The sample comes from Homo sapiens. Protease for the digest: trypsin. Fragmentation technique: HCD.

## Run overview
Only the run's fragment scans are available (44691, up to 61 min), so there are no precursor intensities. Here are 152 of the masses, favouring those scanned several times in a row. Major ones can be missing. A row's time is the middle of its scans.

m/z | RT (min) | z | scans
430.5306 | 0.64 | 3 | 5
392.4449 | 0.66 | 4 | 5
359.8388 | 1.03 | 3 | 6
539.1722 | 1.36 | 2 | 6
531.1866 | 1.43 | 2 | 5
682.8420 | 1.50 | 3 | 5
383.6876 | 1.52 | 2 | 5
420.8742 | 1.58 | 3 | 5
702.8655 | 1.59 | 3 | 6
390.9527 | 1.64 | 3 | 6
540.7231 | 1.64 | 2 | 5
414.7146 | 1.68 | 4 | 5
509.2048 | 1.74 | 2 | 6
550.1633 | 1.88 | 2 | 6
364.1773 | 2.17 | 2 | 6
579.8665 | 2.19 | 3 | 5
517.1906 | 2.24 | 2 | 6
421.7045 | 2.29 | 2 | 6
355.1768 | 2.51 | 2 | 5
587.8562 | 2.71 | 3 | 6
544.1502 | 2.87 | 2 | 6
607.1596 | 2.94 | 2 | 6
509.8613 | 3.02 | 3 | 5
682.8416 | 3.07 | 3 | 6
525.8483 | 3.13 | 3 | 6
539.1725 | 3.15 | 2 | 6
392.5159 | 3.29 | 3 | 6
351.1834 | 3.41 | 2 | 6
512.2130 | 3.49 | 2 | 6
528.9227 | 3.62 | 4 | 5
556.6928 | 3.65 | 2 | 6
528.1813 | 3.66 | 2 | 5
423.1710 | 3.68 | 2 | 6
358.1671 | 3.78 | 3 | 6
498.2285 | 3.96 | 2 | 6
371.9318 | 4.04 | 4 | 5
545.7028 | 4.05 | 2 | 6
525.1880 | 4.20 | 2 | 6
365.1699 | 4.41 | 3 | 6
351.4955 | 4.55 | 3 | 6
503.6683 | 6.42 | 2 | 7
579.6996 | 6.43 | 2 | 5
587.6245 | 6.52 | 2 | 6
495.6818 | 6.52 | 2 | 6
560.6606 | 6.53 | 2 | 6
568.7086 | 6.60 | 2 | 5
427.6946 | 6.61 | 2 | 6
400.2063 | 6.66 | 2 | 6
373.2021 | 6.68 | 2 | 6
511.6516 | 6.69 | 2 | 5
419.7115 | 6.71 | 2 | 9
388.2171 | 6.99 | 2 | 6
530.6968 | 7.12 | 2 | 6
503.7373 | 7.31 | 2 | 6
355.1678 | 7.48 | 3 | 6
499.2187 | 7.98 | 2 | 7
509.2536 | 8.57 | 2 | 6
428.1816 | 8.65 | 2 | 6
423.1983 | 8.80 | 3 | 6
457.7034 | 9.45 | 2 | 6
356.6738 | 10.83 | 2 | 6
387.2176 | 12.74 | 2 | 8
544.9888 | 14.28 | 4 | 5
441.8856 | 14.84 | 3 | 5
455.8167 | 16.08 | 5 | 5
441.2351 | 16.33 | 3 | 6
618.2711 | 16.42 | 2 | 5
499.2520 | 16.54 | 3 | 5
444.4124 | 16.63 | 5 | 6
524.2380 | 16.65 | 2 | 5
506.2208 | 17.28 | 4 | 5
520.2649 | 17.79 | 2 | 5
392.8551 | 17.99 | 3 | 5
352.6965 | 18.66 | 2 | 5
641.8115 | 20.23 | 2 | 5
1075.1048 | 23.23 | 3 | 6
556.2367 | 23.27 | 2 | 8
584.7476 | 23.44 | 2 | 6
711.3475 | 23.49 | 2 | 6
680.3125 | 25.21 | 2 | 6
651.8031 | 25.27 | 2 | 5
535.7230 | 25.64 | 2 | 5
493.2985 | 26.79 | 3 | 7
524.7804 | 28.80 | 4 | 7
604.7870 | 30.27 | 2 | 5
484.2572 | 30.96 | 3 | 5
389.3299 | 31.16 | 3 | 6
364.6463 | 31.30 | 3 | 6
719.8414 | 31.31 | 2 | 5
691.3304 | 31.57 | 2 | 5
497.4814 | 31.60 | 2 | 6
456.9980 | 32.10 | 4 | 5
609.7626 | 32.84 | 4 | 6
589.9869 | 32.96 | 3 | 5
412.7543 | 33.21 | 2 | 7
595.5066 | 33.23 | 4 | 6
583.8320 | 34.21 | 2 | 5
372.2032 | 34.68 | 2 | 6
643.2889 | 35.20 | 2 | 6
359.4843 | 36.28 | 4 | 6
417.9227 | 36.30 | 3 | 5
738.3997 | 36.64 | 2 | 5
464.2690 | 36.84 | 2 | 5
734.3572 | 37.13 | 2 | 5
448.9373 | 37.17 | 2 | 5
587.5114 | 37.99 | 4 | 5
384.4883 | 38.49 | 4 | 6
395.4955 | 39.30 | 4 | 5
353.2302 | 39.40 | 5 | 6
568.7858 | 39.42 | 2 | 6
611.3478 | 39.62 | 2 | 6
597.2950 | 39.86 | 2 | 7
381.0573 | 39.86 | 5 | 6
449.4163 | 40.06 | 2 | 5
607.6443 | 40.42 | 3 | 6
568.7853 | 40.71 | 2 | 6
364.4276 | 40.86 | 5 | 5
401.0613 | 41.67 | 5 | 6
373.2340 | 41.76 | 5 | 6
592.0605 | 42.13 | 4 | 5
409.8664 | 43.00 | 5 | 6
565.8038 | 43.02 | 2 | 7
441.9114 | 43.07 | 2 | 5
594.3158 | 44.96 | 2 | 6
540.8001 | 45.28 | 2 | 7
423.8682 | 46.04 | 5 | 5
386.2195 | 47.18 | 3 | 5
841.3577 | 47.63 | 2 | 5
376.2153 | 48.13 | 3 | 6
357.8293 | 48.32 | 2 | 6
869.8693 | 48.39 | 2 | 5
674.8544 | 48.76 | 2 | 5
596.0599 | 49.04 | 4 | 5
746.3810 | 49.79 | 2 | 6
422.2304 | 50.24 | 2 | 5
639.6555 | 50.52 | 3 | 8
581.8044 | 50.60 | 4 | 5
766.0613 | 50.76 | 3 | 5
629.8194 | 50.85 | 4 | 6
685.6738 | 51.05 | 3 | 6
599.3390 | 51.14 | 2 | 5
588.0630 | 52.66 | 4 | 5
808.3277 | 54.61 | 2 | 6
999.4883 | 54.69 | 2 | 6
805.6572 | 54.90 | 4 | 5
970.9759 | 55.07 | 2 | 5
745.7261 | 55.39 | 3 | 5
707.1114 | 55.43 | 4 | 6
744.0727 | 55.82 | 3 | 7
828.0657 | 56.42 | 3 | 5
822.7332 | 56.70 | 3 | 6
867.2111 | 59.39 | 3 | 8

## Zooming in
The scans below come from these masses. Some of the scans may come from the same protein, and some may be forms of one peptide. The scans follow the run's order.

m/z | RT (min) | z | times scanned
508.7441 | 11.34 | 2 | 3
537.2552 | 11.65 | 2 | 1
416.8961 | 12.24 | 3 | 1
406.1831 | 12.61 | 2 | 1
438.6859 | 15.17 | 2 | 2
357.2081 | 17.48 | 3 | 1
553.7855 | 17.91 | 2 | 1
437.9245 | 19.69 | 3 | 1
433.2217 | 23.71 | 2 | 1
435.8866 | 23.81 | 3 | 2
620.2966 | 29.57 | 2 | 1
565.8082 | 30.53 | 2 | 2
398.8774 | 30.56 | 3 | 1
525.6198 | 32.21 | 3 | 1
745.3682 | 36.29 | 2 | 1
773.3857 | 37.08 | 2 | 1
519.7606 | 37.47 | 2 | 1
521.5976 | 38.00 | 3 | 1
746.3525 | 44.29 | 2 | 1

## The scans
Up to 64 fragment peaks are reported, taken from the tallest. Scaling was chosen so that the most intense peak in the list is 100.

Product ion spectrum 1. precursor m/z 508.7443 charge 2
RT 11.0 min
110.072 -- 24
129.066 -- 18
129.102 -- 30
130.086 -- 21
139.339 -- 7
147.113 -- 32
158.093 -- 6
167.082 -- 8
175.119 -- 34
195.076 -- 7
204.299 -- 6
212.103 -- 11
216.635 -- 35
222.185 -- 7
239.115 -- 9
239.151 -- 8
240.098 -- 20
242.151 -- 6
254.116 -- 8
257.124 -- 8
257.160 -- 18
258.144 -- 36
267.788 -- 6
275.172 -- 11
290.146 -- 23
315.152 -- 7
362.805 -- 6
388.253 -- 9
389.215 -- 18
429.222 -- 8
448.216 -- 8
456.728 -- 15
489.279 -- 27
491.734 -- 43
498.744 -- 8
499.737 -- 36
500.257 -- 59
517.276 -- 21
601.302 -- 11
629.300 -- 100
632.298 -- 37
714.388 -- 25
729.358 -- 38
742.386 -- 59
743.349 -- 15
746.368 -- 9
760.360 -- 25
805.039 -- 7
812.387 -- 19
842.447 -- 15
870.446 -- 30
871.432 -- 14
Assignment: QQQDQVDR
Conf.: 99%
Source protein: Non-POU domain-containing octamer-binding protein (NONO, Q15233)
Ions assigned: 632.298: y_5+ | 499.737: p-H2O++ | 175.119: y_1+ | 760.360: y_6+ | 290.146: y_2+ | 517.276: y_4+ | 240.098: b_2-NH3+ | 389.215: y_3+ | 239.115: b_2-H2O+ | 257.124: b_2+ | 158.093: y_1-NH3+

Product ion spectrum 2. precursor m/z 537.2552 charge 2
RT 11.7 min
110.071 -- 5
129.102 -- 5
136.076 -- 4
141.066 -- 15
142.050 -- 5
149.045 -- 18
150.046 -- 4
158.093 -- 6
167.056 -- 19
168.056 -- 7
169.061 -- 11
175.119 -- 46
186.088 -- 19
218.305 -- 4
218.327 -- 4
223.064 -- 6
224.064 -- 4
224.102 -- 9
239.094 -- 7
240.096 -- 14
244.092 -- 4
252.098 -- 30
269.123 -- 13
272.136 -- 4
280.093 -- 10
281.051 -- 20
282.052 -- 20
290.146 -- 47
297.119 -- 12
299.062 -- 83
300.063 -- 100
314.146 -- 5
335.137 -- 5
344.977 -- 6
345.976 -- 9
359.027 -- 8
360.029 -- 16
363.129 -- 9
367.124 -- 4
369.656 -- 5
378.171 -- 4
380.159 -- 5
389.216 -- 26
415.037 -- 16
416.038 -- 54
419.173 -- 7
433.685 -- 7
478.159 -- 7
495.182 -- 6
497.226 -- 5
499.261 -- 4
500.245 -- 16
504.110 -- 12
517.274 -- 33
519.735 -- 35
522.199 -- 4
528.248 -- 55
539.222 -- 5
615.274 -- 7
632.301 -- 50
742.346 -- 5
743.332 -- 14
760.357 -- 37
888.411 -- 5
Compared with scan 1, the neutral mass is about 57.02 Da heavier. Shared peaks include that scan's y_1+, y_2+, y_3+, y_4+, y_5+ and y_6+. Moved by the same mass: scan 1's b_2+ to 314.146.
Assignment: [Carbamidomethyl]-QQQDQVDR
Conf.: 90%
Source protein: Non-POU domain-containing octamer-binding protein (NONO, Q15233)
Ions assigned: 528.248: p-H2O++ | 632.301: y_5+ | 290.146: y_2+ | 175.119: y_1+ | 760.357: y_6+ | 517.274: y_4+ | 389.216: y_3+ | 186.088: b_1+ | 500.245: y_4-NH3+ | 743.332: y_6-NH3+ | 297.119: b_2-NH3+ | 615.274: y_5-NH3+ | 158.093: a_1+ | 742.346: y_6-H2O+ | 314.146: b_2+ | 888.411: y_7+ | 539.222: b_4-H2O+ | 499.261: y_4-H2O+ | 272.136: y_2-H2O+

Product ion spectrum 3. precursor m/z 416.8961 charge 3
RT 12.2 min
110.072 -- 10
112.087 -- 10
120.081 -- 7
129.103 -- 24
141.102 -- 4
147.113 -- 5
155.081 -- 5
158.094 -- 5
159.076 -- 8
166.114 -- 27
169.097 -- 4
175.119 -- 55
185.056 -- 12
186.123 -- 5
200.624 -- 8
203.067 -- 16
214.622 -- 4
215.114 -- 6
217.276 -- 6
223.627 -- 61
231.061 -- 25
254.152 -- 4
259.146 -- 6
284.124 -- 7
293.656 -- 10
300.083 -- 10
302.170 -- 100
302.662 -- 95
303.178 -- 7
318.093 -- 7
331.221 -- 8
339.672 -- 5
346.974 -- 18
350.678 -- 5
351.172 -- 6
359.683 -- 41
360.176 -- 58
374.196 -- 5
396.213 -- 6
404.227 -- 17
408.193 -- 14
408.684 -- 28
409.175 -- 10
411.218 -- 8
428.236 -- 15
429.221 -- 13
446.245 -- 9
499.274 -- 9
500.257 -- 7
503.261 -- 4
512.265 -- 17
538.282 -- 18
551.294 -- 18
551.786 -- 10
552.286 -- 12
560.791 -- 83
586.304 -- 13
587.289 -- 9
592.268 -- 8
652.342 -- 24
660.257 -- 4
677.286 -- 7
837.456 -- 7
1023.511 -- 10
Assignment: KPGEK[Carbamidomethyl]TFTQR
Conf.: 80%
Not ruled out: KPGE[Carbamidomethyl]KTFTQR (confidence 10%)
Positional isomers that this scan does not fully resolve.
Source protein: Non-POU domain-containing octamer-binding protein (NONO, Q15233)
Ions assigned for the first candidate: 560.791: y_9++ | 175.119: y_1+ | 652.342: y_5+ | 551.294: y_4+ | 404.227: y_3+ | 512.265: y_8++ | 552.286: y_9-H2O++ isotope | 551.786: y_9-H2O++ | 112.087: imm R-NH3 | 411.218: p-NH3+++ | 120.081: imm F | 284.124: int. PGE | 837.456: y_6+ | 303.178: y_2+ | 374.196: y_9+++ | 158.094: y_1-NH3+ | 503.261: y_8-H2O++

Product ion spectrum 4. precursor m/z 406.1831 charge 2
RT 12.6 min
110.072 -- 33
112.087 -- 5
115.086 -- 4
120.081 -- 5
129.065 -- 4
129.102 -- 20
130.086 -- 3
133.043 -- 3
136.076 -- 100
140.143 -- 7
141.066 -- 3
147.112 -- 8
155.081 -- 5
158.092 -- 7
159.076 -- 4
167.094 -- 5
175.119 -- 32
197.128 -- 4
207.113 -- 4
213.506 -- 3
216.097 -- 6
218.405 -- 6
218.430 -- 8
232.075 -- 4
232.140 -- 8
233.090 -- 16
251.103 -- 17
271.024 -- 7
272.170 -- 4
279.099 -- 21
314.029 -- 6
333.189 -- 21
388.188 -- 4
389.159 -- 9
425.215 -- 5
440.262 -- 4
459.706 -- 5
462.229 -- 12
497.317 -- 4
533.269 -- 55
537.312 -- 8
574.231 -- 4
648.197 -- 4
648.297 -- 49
Assignment: YDAETGR
Conf.: 99%
Source protein: Insulin receptor substrate 4 (IRS4, O14654)
Ions assigned: 136.076: imm Y | 533.269: y_5+ | 648.297: y_6+ | 175.119: y_1+ | 333.189: y_3+ | 279.099: b_2+ | 251.103: a_2+ | 462.229: y_4+ | 232.140: y_2+ | 158.092: y_1-NH3+ | 112.087: imm R-NH3 | 159.076: int. TG | 141.066: int. TG-H2O

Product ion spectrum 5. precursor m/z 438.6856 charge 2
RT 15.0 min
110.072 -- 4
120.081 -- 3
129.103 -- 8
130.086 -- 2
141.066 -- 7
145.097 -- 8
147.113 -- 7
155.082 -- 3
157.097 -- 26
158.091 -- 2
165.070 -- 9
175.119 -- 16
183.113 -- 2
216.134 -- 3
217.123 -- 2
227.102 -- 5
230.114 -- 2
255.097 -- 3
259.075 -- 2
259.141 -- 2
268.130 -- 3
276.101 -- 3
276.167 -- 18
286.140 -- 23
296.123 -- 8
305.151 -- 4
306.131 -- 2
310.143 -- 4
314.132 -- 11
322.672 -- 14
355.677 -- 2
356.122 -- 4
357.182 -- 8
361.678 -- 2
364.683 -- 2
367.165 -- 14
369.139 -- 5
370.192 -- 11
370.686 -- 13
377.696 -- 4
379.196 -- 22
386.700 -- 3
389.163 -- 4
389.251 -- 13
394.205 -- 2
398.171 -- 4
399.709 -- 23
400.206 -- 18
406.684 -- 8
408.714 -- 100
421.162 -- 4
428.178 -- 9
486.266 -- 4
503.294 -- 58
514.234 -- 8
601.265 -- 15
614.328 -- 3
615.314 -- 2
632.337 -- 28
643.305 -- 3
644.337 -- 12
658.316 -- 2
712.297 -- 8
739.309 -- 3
Assignment: M[Oxidation]QSFGM[Dioxidation]K
Conf.: 40%
Not ruled out: another sequence or form (confidence 60%)
Source protein: D-3-phosphoglycerate dehydrogenase (PHGDH, O43175), if the peptide is right
Ions assigned: 601.265: y_5+ | 367.165: y_3+ | 712.297: y_6-NH3+ | 129.103: y_1-H2O+ | 514.234: y_4+ | 406.684: p-CH4SO++ | 147.113: y_1+ | 310.143: y_2+ | 120.081: imm F | 276.101: b_2+ | 259.075: b_2-NH3+ | 130.086: y_1-NH3+

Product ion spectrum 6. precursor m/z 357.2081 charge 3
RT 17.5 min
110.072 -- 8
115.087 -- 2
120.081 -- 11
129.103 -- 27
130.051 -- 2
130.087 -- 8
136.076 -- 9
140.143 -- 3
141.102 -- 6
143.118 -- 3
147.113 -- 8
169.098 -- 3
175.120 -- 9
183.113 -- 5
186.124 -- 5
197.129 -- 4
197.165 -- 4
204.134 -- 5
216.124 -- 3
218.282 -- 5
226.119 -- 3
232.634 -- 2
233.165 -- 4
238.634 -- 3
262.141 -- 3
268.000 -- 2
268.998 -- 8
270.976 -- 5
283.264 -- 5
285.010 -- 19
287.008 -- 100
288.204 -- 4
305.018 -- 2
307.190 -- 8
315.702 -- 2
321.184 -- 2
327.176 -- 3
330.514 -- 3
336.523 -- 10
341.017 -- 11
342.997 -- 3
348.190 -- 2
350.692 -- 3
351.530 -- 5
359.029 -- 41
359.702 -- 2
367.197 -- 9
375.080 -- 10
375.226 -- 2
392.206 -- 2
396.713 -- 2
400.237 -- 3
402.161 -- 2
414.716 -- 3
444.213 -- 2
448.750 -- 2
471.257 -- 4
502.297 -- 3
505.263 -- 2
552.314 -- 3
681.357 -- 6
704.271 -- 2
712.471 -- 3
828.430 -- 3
Assignment: KLFEK[Carbamidomethyl]YGK
Conf.: 70%
Not ruled out: another sequence or form (confidence 30%)
Source protein: Non-POU domain-containing octamer-binding protein (NONO, Q15233), if the peptide is right
Ions assigned: 129.103: y_1-H2O+ | 120.081: imm F | 136.076: imm Y | 367.197: y_3+ | 147.113: y_1+ | 130.087: y_1-NH3+ | 681.357: y_5+ | 186.124: b_3-H2O++ | 204.134: y_2+ | 351.530: p-NH3+++ | 471.257: y_7++ | 414.716: y_6++ | 828.430: y_6+ | 552.314: y_4+

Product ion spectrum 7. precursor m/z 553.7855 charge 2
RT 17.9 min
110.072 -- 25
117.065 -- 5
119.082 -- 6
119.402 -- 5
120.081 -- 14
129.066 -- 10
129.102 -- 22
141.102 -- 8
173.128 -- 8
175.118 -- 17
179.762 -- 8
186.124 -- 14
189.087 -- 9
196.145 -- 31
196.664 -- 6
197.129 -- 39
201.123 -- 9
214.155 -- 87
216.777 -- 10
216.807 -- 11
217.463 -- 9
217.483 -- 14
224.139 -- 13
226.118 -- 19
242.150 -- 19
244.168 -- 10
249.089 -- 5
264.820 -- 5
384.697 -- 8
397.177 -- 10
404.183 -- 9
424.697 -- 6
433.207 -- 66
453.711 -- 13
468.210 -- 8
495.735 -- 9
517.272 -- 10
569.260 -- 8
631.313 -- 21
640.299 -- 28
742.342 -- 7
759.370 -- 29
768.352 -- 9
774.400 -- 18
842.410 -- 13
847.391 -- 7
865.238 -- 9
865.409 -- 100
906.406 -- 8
Assignment: QIPQATASM[Dioxidation]K
Conf.: 90%
Source protein: D-3-phosphoglycerate dehydrogenase (PHGDH, O43175)
Ions assigned: 865.409: y_8+ | 214.155: a_2+ | 433.207: y_8++ | 640.299: y_6+ | 129.102: y_1-H2O+ | 226.118: int. PQ | 242.150: b_2+ | 224.139: b_2-H2O+ | 397.177: y_3+ | 768.352: y_7+ | 569.260: y_5+ | 468.210: y_4+ | 847.391: y_8-H2O+ | 424.697: y_8-NH3++

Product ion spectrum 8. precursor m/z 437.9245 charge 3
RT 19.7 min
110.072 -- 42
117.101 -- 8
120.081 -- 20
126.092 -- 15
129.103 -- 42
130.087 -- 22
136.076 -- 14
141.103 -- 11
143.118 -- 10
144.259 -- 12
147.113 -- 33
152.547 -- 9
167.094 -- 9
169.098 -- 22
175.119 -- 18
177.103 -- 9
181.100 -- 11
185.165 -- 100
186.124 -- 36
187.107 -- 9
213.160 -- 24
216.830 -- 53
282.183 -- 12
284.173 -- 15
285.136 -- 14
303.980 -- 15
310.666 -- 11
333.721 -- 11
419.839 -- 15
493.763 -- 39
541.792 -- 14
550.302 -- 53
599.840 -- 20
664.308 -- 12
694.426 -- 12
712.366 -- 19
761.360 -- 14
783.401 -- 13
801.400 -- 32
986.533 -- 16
Assignment: LVIK[Carbamidomethyl]NQQFHK
Conf.: 90%
Source protein: Non-POU domain-containing octamer-binding protein (NONO, Q15233)
Ions assigned: 185.165: a_2+ | 550.302: y_8++ | 110.072: imm H | 129.103: y_1-H2O+ | 493.763: y_7++ | 147.113: y_1+ | 801.400: y_6+ | 213.160: b_2+ | 130.087: y_1-NH3+ | 120.081: imm F | 599.840: y_9++ | 284.173: y_2+ | 285.136: int. FH | 541.792: y_8-NH3++

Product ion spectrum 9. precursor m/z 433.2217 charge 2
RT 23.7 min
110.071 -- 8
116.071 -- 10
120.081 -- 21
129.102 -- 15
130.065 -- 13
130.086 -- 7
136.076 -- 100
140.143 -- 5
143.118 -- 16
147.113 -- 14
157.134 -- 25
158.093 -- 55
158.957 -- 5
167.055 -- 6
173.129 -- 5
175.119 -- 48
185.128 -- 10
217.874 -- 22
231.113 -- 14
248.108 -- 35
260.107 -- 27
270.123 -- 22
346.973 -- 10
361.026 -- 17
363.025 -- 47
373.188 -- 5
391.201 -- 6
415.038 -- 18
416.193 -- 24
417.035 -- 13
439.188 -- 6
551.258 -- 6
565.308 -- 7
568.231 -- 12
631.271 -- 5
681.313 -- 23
Assignment: ALIEM[Dioxidation]EK
Conf.: 40%
Not ruled out: another sequence or form (confidence 60%)
Source protein: Non-POU domain-containing octamer-binding protein (NONO, Q15233), if the peptide is right
Ions assigned: 157.134: a_2+ | 681.313: y_5+ | 129.102: y_1-H2O+ | 147.113: y_1+ | 568.231: y_4+ | 185.128: b_2+ | 130.086: y_1-NH3+ | 439.188: y_3+

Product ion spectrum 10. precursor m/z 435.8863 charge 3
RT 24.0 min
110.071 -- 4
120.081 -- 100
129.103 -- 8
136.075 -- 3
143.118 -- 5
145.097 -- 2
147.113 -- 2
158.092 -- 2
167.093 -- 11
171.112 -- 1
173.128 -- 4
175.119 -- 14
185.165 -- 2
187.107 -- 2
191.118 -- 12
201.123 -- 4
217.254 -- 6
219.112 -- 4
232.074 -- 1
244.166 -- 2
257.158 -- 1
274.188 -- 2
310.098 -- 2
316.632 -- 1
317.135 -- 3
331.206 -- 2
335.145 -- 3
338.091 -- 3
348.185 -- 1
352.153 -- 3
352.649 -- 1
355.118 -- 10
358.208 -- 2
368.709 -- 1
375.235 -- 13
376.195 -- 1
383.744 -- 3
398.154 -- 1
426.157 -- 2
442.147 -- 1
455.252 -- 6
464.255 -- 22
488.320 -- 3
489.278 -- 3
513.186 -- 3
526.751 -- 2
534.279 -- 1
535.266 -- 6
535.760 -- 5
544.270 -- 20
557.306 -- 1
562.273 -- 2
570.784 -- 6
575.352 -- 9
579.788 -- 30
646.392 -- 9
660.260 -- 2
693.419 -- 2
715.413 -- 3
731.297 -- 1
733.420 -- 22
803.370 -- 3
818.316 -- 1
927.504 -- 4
Assignment: FAC[Carbamidomethyl]H[Carbamidomethyl]SASLTVR
Conf.: 90%
Source protein: Non-POU domain-containing octamer-binding protein (NONO, Q15233)
Ions assigned: 120.081: imm F | 579.788: y_10++ | 464.255: y_8++ | 733.420: y_7+ | 544.270: y_9++ | 175.119: y_1+ | 375.235: y_3+ | 191.118: a_2+ | 355.118: int. C[Carbamidomethyl]H[Carbamidomethyl] | 646.392: y_6+ | 575.352: y_5+ | 455.252: y_8-H2O++ | 535.266: y_9-H2O++ | 570.784: y_10-H2O++ | 535.760: y_9-NH3++ | 201.123: int. SL | 927.504: y_8+ | 173.128: int. SL-CO | 219.112: b_2+ | 110.071: imm H | 513.186: int. AC[Carbamidomethyl]H[Carbamidomethyl]S | 488.320: y_4+ | 715.413: y_7-H2O+ | 274.188: y_2+ | 426.157: int. AC[Carbamidomethyl]H[Carbamidomethyl] | 660.260: b_5+ | 358.208: y_3-NH3+ | 158.092: y_1-NH3+ | 731.297: b_6+ | 257.158: y_2-NH3+ | 232.074: int. AC[Carbamidomethyl]

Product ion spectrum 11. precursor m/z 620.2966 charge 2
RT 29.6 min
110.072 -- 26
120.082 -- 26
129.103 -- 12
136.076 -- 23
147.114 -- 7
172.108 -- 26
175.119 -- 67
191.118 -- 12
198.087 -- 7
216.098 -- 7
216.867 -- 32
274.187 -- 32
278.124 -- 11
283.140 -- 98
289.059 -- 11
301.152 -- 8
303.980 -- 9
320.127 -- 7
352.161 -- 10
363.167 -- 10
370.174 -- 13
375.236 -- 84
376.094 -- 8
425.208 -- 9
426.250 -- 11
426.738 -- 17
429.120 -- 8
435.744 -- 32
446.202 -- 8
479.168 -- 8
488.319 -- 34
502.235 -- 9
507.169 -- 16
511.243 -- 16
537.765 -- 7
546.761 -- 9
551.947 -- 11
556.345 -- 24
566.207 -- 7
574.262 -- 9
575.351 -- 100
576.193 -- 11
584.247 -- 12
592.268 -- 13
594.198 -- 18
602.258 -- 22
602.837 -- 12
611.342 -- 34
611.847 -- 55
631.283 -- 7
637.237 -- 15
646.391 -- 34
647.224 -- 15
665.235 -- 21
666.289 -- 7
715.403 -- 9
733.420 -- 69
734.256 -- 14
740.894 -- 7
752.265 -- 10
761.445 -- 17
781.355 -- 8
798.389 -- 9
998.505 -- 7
Compared with scan 10, the neutral mass is about 66.06 Da lighter. Recurring here: that scan's y_1+, y_2+, y_3+, y_4+, y_5+, y_6+ and y_7+. Shifted by that mass, divided by the ion's charge: scan 10's b_5+ to 594.198, b_6+ to 665.235, y_9++ to 511.243, y_10++ to 546.761.
Assignment: FAC[Trioxidation]HSASLTVR
Conf.: 90%
Source protein: Non-POU domain-containing octamer-binding protein (NONO, Q15233)
Ions assigned: 575.351: y_5+ | 375.236: y_3+ | 733.420: y_7+ | 175.119: y_1+ | 646.391: y_6+ | 488.319: y_4+ | 435.744: y_8++ | 274.187: y_2+ | 110.072: imm H | 120.082: imm F | 665.235: b_6+ | 594.198: b_5+ | 426.738: y_8-H2O++ | 507.169: b_4+ | 511.243: y_9++ | 637.237: a_6+ | 647.224: b_6-H2O+ | 734.256: b_7-H2O+ | 191.118: a_2+ | 576.193: b_5-H2O+ | 289.059: int. C[Trioxidation]H | 752.265: b_7+ | 715.403: y_7-H2O+ | 546.761: y_10++ | 502.235: y_9-H2O++ | 479.168: a_4+ | 376.094: int. C[Trioxidation]HS | 566.207: a_5+

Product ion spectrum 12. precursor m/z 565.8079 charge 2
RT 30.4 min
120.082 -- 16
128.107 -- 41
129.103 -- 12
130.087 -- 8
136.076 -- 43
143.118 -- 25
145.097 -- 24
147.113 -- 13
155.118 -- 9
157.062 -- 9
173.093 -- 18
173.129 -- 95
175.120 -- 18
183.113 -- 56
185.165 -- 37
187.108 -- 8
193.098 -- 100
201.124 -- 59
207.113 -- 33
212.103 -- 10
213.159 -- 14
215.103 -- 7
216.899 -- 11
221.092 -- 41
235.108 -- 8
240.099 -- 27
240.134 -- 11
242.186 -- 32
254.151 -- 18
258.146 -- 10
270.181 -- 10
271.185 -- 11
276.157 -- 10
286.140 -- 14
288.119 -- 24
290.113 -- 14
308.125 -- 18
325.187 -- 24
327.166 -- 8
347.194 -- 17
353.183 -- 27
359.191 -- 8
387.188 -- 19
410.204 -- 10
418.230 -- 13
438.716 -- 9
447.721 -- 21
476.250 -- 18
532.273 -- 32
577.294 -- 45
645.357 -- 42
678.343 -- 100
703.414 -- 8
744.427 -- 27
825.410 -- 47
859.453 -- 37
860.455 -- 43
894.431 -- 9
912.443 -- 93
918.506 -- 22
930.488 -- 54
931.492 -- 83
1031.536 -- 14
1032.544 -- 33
Assignment: VTADVINAAEK
Conf.: 99%
Source protein: D-3-phosphoglycerate dehydrogenase (PHGDH, O43175)
Ions assigned: 173.129: a_2+ | 201.124: b_2+ | 183.113: b_2-H2O+ | 930.488: y_9+ | 645.357: y_6+ | 859.453: y_8+ | 532.273: y_5+ | 744.427: y_7+ | 288.119: int. TAD | 387.188: b_4+ | 254.151: b_3-H2O+ | 347.194: y_3+ | 286.140: int. ADV | 1031.536: y_10+ | 418.230: y_4+ | 147.113: y_1+ | 129.103: y_1-H2O+ | 276.157: y_2+ | 258.146: y_2-H2O+ | 359.191: a_4+ | 130.087: y_1-NH3+
Probable co-eluting peptide: GYSFTTTAER (2+, m/z 566.77): 175.120: y_1+ | 221.092: b_2+ | 308.125: b_3+ | 476.250: y_4+ | 577.294: y_5+ | 678.343: y_6+ | 825.410: y_7+ | 912.443: y_8+

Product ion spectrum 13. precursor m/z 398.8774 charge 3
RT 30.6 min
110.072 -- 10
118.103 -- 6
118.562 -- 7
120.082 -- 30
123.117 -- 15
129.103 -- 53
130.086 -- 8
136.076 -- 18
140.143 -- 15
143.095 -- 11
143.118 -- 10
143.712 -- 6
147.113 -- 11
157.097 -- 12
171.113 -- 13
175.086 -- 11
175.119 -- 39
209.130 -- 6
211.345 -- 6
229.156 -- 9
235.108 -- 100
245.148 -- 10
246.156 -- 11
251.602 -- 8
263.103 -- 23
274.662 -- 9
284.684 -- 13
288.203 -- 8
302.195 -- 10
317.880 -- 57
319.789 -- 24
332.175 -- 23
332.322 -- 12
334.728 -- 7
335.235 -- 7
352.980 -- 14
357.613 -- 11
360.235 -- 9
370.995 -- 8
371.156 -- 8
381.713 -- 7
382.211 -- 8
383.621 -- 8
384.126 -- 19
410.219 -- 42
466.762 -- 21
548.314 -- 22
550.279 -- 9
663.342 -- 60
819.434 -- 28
Assignment: DFIGVDSTGKR
Conf.: 99%
Source protein: Translation initiation factor eIF2B subunit gamma (EIF2B3, Q9NR50)
Ions assigned: 235.108: a_2+ | 663.342: y_6+ | 129.103: int. GV-CO | 410.219: y_8++ | 175.119: y_1+ | 120.082: imm F | 819.434: y_8+ | 332.175: y_6++ | 263.103: b_2+ | 548.314: y_5+ | 466.762: y_9++ | 171.113: int. IG | 157.097: int. GV | 143.118: int. IG-CO | 274.662: y_5++ | 360.235: y_3+ | 381.713: y_7++

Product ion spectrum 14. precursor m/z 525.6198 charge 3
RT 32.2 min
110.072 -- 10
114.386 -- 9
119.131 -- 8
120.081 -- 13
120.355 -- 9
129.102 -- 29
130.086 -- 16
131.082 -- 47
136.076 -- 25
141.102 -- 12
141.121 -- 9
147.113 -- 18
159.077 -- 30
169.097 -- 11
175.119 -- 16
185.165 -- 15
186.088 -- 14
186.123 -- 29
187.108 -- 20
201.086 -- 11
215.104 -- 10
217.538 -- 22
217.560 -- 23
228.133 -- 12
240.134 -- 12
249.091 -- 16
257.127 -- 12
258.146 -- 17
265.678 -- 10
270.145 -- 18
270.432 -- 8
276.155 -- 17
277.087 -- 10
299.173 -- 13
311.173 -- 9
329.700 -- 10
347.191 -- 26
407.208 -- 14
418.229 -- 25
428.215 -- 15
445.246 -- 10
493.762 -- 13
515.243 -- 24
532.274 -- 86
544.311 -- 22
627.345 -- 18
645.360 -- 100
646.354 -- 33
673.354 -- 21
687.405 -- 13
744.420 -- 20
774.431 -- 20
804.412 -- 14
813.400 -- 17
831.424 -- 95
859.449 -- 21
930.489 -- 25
Assignment: SATK[Carbamidomethyl]VTADVINAAEK
Conf.: 50%
Not ruled out: [Carbamidomethyl]-SATKVTADVINAAEK (confidence 20%); another sequence or form (confidence 30%)
Positional isomers that this scan does not fully resolve.
Source protein: D-3-phosphoglycerate dehydrogenase (PHGDH, O43175), if the peptide is right
Ions assigned for the first candidate: 645.360: b_6+ | 831.424: b_8+ | 532.274: y_5+ | 131.082: a_2+ | 159.077: b_2+ | 129.102: y_1-H2O+ | 347.191: y_3+ | 930.489: b_9+ | 418.229: y_4+ | 515.243: y_5-NH3+ | 544.311: b_5+ | 859.449: y_8+ | 744.420: y_7+ | 187.108: int. DV-CO | 147.113: y_1+ | 627.345: b_6-H2O+ | 813.400: b_8-H2O+ | 258.146: y_2-H2O+ | 276.155: y_2+ | 130.086: y_1-NH3+ | 428.215: b_4-NH3+ | 407.208: b_8-H2O++ | 186.088: int. NA | 299.173: int. INA | 257.127: int. NAA | 228.133: int. IN | 201.086: int. AE | 215.104: int. DV | 445.246: b_4+

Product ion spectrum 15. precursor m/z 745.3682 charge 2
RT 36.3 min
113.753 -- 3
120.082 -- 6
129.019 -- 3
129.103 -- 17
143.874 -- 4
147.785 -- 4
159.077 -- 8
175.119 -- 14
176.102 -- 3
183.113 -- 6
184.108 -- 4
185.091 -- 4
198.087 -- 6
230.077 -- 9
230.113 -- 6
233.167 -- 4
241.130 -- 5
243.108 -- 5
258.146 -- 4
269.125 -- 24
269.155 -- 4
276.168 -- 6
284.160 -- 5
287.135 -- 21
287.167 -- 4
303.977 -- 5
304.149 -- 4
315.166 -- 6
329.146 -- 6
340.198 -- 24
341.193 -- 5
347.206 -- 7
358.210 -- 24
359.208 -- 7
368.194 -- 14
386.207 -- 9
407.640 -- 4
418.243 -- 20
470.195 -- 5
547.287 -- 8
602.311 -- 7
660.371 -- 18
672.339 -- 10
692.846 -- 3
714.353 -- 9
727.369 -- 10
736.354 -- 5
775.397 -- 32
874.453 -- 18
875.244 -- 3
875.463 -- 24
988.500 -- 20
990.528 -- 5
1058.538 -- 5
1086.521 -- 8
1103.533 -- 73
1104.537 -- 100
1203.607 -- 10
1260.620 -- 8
Assignment: AGTGVDNVDLEAATR as its M+1 isotope
Conf.: 80%
Not ruled out: AGTGVDN[Deamidated]VDLEAATR (confidence 5%); another sequence or form (confidence 15%)
A deamidated peptide is hard to tell from a heavier isotope of the unmodified one.
Source protein: D-3-phosphoglycerate dehydrogenase (PHGDH, O43175)
Ions assigned for the first candidate: 1104.537: y_10+ isotope | 1103.533: y_10+ | 775.397: y_7+ | 269.125: b_4-H2O+ | 875.463: y_8+ isotope | 358.210: a_5+ | 287.135: b_4+ | 988.500: y_9+ | 418.243: y_4+ | 660.371: y_6+ | 874.453: y_8+ | 368.194: b_5-H2O+ | 175.119: y_1+ | 672.339: y_13-NH3++ | 230.077: int. DN | 386.207: b_5+ | 714.353: b_8+ | 547.287: y_5+ | 1086.521: y_10-NH3+ | 159.077: int. GT | 347.206: y_3+ | 315.166: int. GTGV | 329.146: int. VDN | 276.168: y_2+ | 230.113: b_3+ | 736.354: p-NH3++ | 258.146: int. TGV

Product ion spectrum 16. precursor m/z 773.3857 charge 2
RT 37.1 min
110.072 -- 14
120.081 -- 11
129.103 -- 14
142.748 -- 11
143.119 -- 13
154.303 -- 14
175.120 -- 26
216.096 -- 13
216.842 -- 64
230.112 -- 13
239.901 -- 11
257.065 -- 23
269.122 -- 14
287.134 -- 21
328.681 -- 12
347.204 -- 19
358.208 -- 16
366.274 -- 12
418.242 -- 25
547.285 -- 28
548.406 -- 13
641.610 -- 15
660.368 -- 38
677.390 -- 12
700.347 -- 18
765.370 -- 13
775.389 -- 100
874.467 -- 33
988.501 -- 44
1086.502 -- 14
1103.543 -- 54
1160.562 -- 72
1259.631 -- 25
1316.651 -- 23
Assignment: AGTGVD[Carbamidomethyl]NVDLEAATR
Conf.: 65%
Not ruled out: [Carbamidomethyl]-AGTGVDNVDLEAATR (confidence 5%); another sequence or form (confidence 30%)
Positional isomers that this scan does not fully resolve.
Source protein: D-3-phosphoglycerate dehydrogenase (PHGDH, O43175), if the peptide is right
Ions assigned for the first candidate: 775.389: y_7+ | 1160.562: y_10+ | 988.501: y_9+ | 660.368: y_6+ | 874.467: y_8+ | 547.285: y_5+ | 175.120: y_1+ | 1259.631: y_11+ | 418.242: y_4+ | 1316.651: y_12+ | 287.134: b_4+ | 347.204: y_3+ | 700.347: y_13-H2O++ | 269.122: b_4-H2O+ | 216.096: int. GTG | 230.112: b_3+

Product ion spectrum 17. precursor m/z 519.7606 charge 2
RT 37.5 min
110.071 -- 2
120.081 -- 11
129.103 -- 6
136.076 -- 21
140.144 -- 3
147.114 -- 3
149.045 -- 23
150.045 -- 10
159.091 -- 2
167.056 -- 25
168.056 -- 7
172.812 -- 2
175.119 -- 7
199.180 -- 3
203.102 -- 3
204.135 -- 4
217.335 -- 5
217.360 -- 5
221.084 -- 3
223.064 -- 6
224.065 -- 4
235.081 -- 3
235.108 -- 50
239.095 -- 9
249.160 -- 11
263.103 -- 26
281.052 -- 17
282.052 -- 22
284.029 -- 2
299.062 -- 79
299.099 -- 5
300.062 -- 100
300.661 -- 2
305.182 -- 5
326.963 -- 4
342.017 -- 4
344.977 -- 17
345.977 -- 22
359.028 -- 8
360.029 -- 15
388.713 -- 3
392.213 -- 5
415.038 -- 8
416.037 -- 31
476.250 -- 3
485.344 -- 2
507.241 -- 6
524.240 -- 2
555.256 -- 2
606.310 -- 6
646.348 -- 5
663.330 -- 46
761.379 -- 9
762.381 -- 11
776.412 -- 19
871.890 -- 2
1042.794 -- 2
Relative to scan 13, the neutral mass is about 156.10 Da lighter. Recurring here: that scan's b_2+. Moved by the same mass, divided by the ion's charge: scan 13's y_3+ to 204.135 (y_2+ here), y_5+ to 392.213 (y_4+ here), y_6+ to 507.241 (y_5+ here), y_8+ to 663.330 (y_7+ here), y_9++ to 388.713 (y_8++ here).
Assignment: DFIGVDSTGK
Conf.: 99%
Source protein: Translation initiation factor eIF2B subunit gamma (EIF2B3, Q9NR50)
Ions assigned: 235.108: a_2+ | 663.330: y_7+ | 263.103: b_2+ | 776.412: y_8+ | 120.081: imm F | 606.310: y_6+ | 129.103: y_1-H2O+ | 507.241: y_5+ | 392.213: y_4+ | 305.182: y_3+ | 204.135: y_2+ | 388.713: y_8++ | 147.114: y_1+

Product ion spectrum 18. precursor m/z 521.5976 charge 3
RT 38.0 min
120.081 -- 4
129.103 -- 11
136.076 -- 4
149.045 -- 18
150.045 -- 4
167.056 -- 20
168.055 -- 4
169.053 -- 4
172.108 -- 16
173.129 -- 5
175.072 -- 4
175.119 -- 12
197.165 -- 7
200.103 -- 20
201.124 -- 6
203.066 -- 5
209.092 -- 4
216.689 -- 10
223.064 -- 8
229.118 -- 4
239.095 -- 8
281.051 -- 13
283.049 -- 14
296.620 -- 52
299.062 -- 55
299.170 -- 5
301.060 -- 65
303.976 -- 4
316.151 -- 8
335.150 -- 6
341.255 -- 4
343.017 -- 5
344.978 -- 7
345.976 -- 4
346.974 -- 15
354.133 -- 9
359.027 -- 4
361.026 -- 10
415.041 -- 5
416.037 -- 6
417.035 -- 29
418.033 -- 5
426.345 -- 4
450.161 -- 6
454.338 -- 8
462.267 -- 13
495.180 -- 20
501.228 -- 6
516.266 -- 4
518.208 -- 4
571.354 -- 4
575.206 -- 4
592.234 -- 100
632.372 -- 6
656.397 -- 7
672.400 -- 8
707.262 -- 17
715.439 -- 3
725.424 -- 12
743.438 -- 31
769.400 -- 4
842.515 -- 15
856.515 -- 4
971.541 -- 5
Assignment: KVLISDSLDPC[Carbamidomethyl]C[Carbamidomethyl]R
Conf.: 99%
Source protein: D-3-phosphoglycerate dehydrogenase (PHGDH, O43175)
Ions assigned: 592.234: y_4+ | 296.620: y_4++ | 743.438: b_7+ | 495.180: y_3+ | 707.262: y_5+ | 725.424: b_7-H2O+ | 175.119: y_1+ | 354.133: y_5++ | 454.338: b_4+ | 316.151: int. ISD | 656.397: b_6+ | 335.150: y_2+ | 971.541: b_9+ | 426.345: a_4+ | 341.255: b_3+ | 575.206: y_4-NH3+ | 856.515: b_8+ | 715.439: a_7+

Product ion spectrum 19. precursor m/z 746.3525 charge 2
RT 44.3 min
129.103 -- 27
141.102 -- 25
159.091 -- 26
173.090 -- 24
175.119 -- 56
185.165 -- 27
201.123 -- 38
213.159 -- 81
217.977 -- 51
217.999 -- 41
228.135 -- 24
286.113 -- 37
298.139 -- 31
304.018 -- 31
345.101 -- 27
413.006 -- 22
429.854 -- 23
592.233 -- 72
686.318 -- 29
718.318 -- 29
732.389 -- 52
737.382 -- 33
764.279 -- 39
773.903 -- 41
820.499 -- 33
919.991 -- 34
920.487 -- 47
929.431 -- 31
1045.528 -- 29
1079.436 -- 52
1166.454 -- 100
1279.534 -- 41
Assignment: VLISDSLD[Carbamidomethyl]PC[Carbamidomethyl]C[Carbamidomethyl]R
Conf.: 75%
Not ruled out: another sequence or form (confidence 25%)
Source protein: D-3-phosphoglycerate dehydrogenase (PHGDH, O43175), if the peptide is right
Ions assigned: 1166.454: y_9+ | 213.159: b_2+ | 592.233: y_4+ | 175.119: y_1+ | 1279.534: y_10+ | 764.279: y_5+ | 185.165: a_2+

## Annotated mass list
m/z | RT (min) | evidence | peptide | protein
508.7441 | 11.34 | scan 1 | QQQDQVDR | NONO
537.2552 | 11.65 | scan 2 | [Carbamidomethyl]-QQQDQVDR | NONO
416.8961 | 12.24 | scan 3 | KPGEK[Carbamidomethyl]TFTQR (site uncertain) | NONO
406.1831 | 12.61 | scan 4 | YDAETGR | IRS4
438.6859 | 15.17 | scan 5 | M[Oxidation]QSFGM[Dioxidation]K (only a guess) | PHGDH, if the peptide is right
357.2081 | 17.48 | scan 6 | KLFEK[Carbamidomethyl]YGK (uncertain) | NONO, if the peptide is right
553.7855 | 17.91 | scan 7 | QIPQATASM[Dioxidation]K | PHGDH
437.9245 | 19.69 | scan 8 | LVIK[Carbamidomethyl]NQQFHK | NONO
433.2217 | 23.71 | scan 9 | ALIEM[Dioxidation]EK (only a guess) | NONO, if the peptide is right
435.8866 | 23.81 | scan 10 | FAC[Carbamidomethyl]H[Carbamidomethyl]SASLTVR | NONO
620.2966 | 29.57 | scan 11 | FAC[Trioxidation]HSASLTVR | NONO
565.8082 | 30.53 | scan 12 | VTADVINAAEK | PHGDH
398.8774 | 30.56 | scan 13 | DFIGVDSTGKR | EIF2B3
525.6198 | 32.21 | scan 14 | SATK[Carbamidomethyl]VTADVINAAEK (only a guess) | PHGDH, if the peptide is right
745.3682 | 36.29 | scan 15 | AGTGVDNVDLEAATR as its M+1 isotope (uncertain) | PHGDH
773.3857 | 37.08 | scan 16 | AGTGVD[Carbamidomethyl]NVDLEAATR (uncertain) | PHGDH, if the peptide is right
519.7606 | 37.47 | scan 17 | DFIGVDSTGK | EIF2B3
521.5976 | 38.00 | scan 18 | KVLISDSLDPC[Carbamidomethyl]C[Carbamidomethyl]R | PHGDH
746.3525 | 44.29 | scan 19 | VLISDSLD[Carbamidomethyl]PC[Carbamidomethyl]C[Carbamidomethyl]R (uncertain) | PHGDH, if the peptide is right

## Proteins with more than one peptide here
- Scans 1, 2, 3, 8, 10 and 11: 4 peptides of Non-POU domain-containing octamer-binding protein (NONO, Q15233). These scans cover residues 64-73, 143-153, 240-249 and 280-287 of its 471 residues. Scans 6 and 9 may belong here too.
- Scans 7, 12, 15 and 18: 4 peptides of D-3-phosphoglycerate dehydrogenase (PHGDH, O43175). These scans cover residues 8-20, 59-69, 76-90 and 120-129 of its 533 residues. Scans 5, 14, 16 and 19 may belong here too.
- Scans 13 and 17: 2 peptides of Translation initiation factor eIF2B subunit gamma (EIF2B3, Q9NR50). These scans cover residues 156-166 of its 452 residues.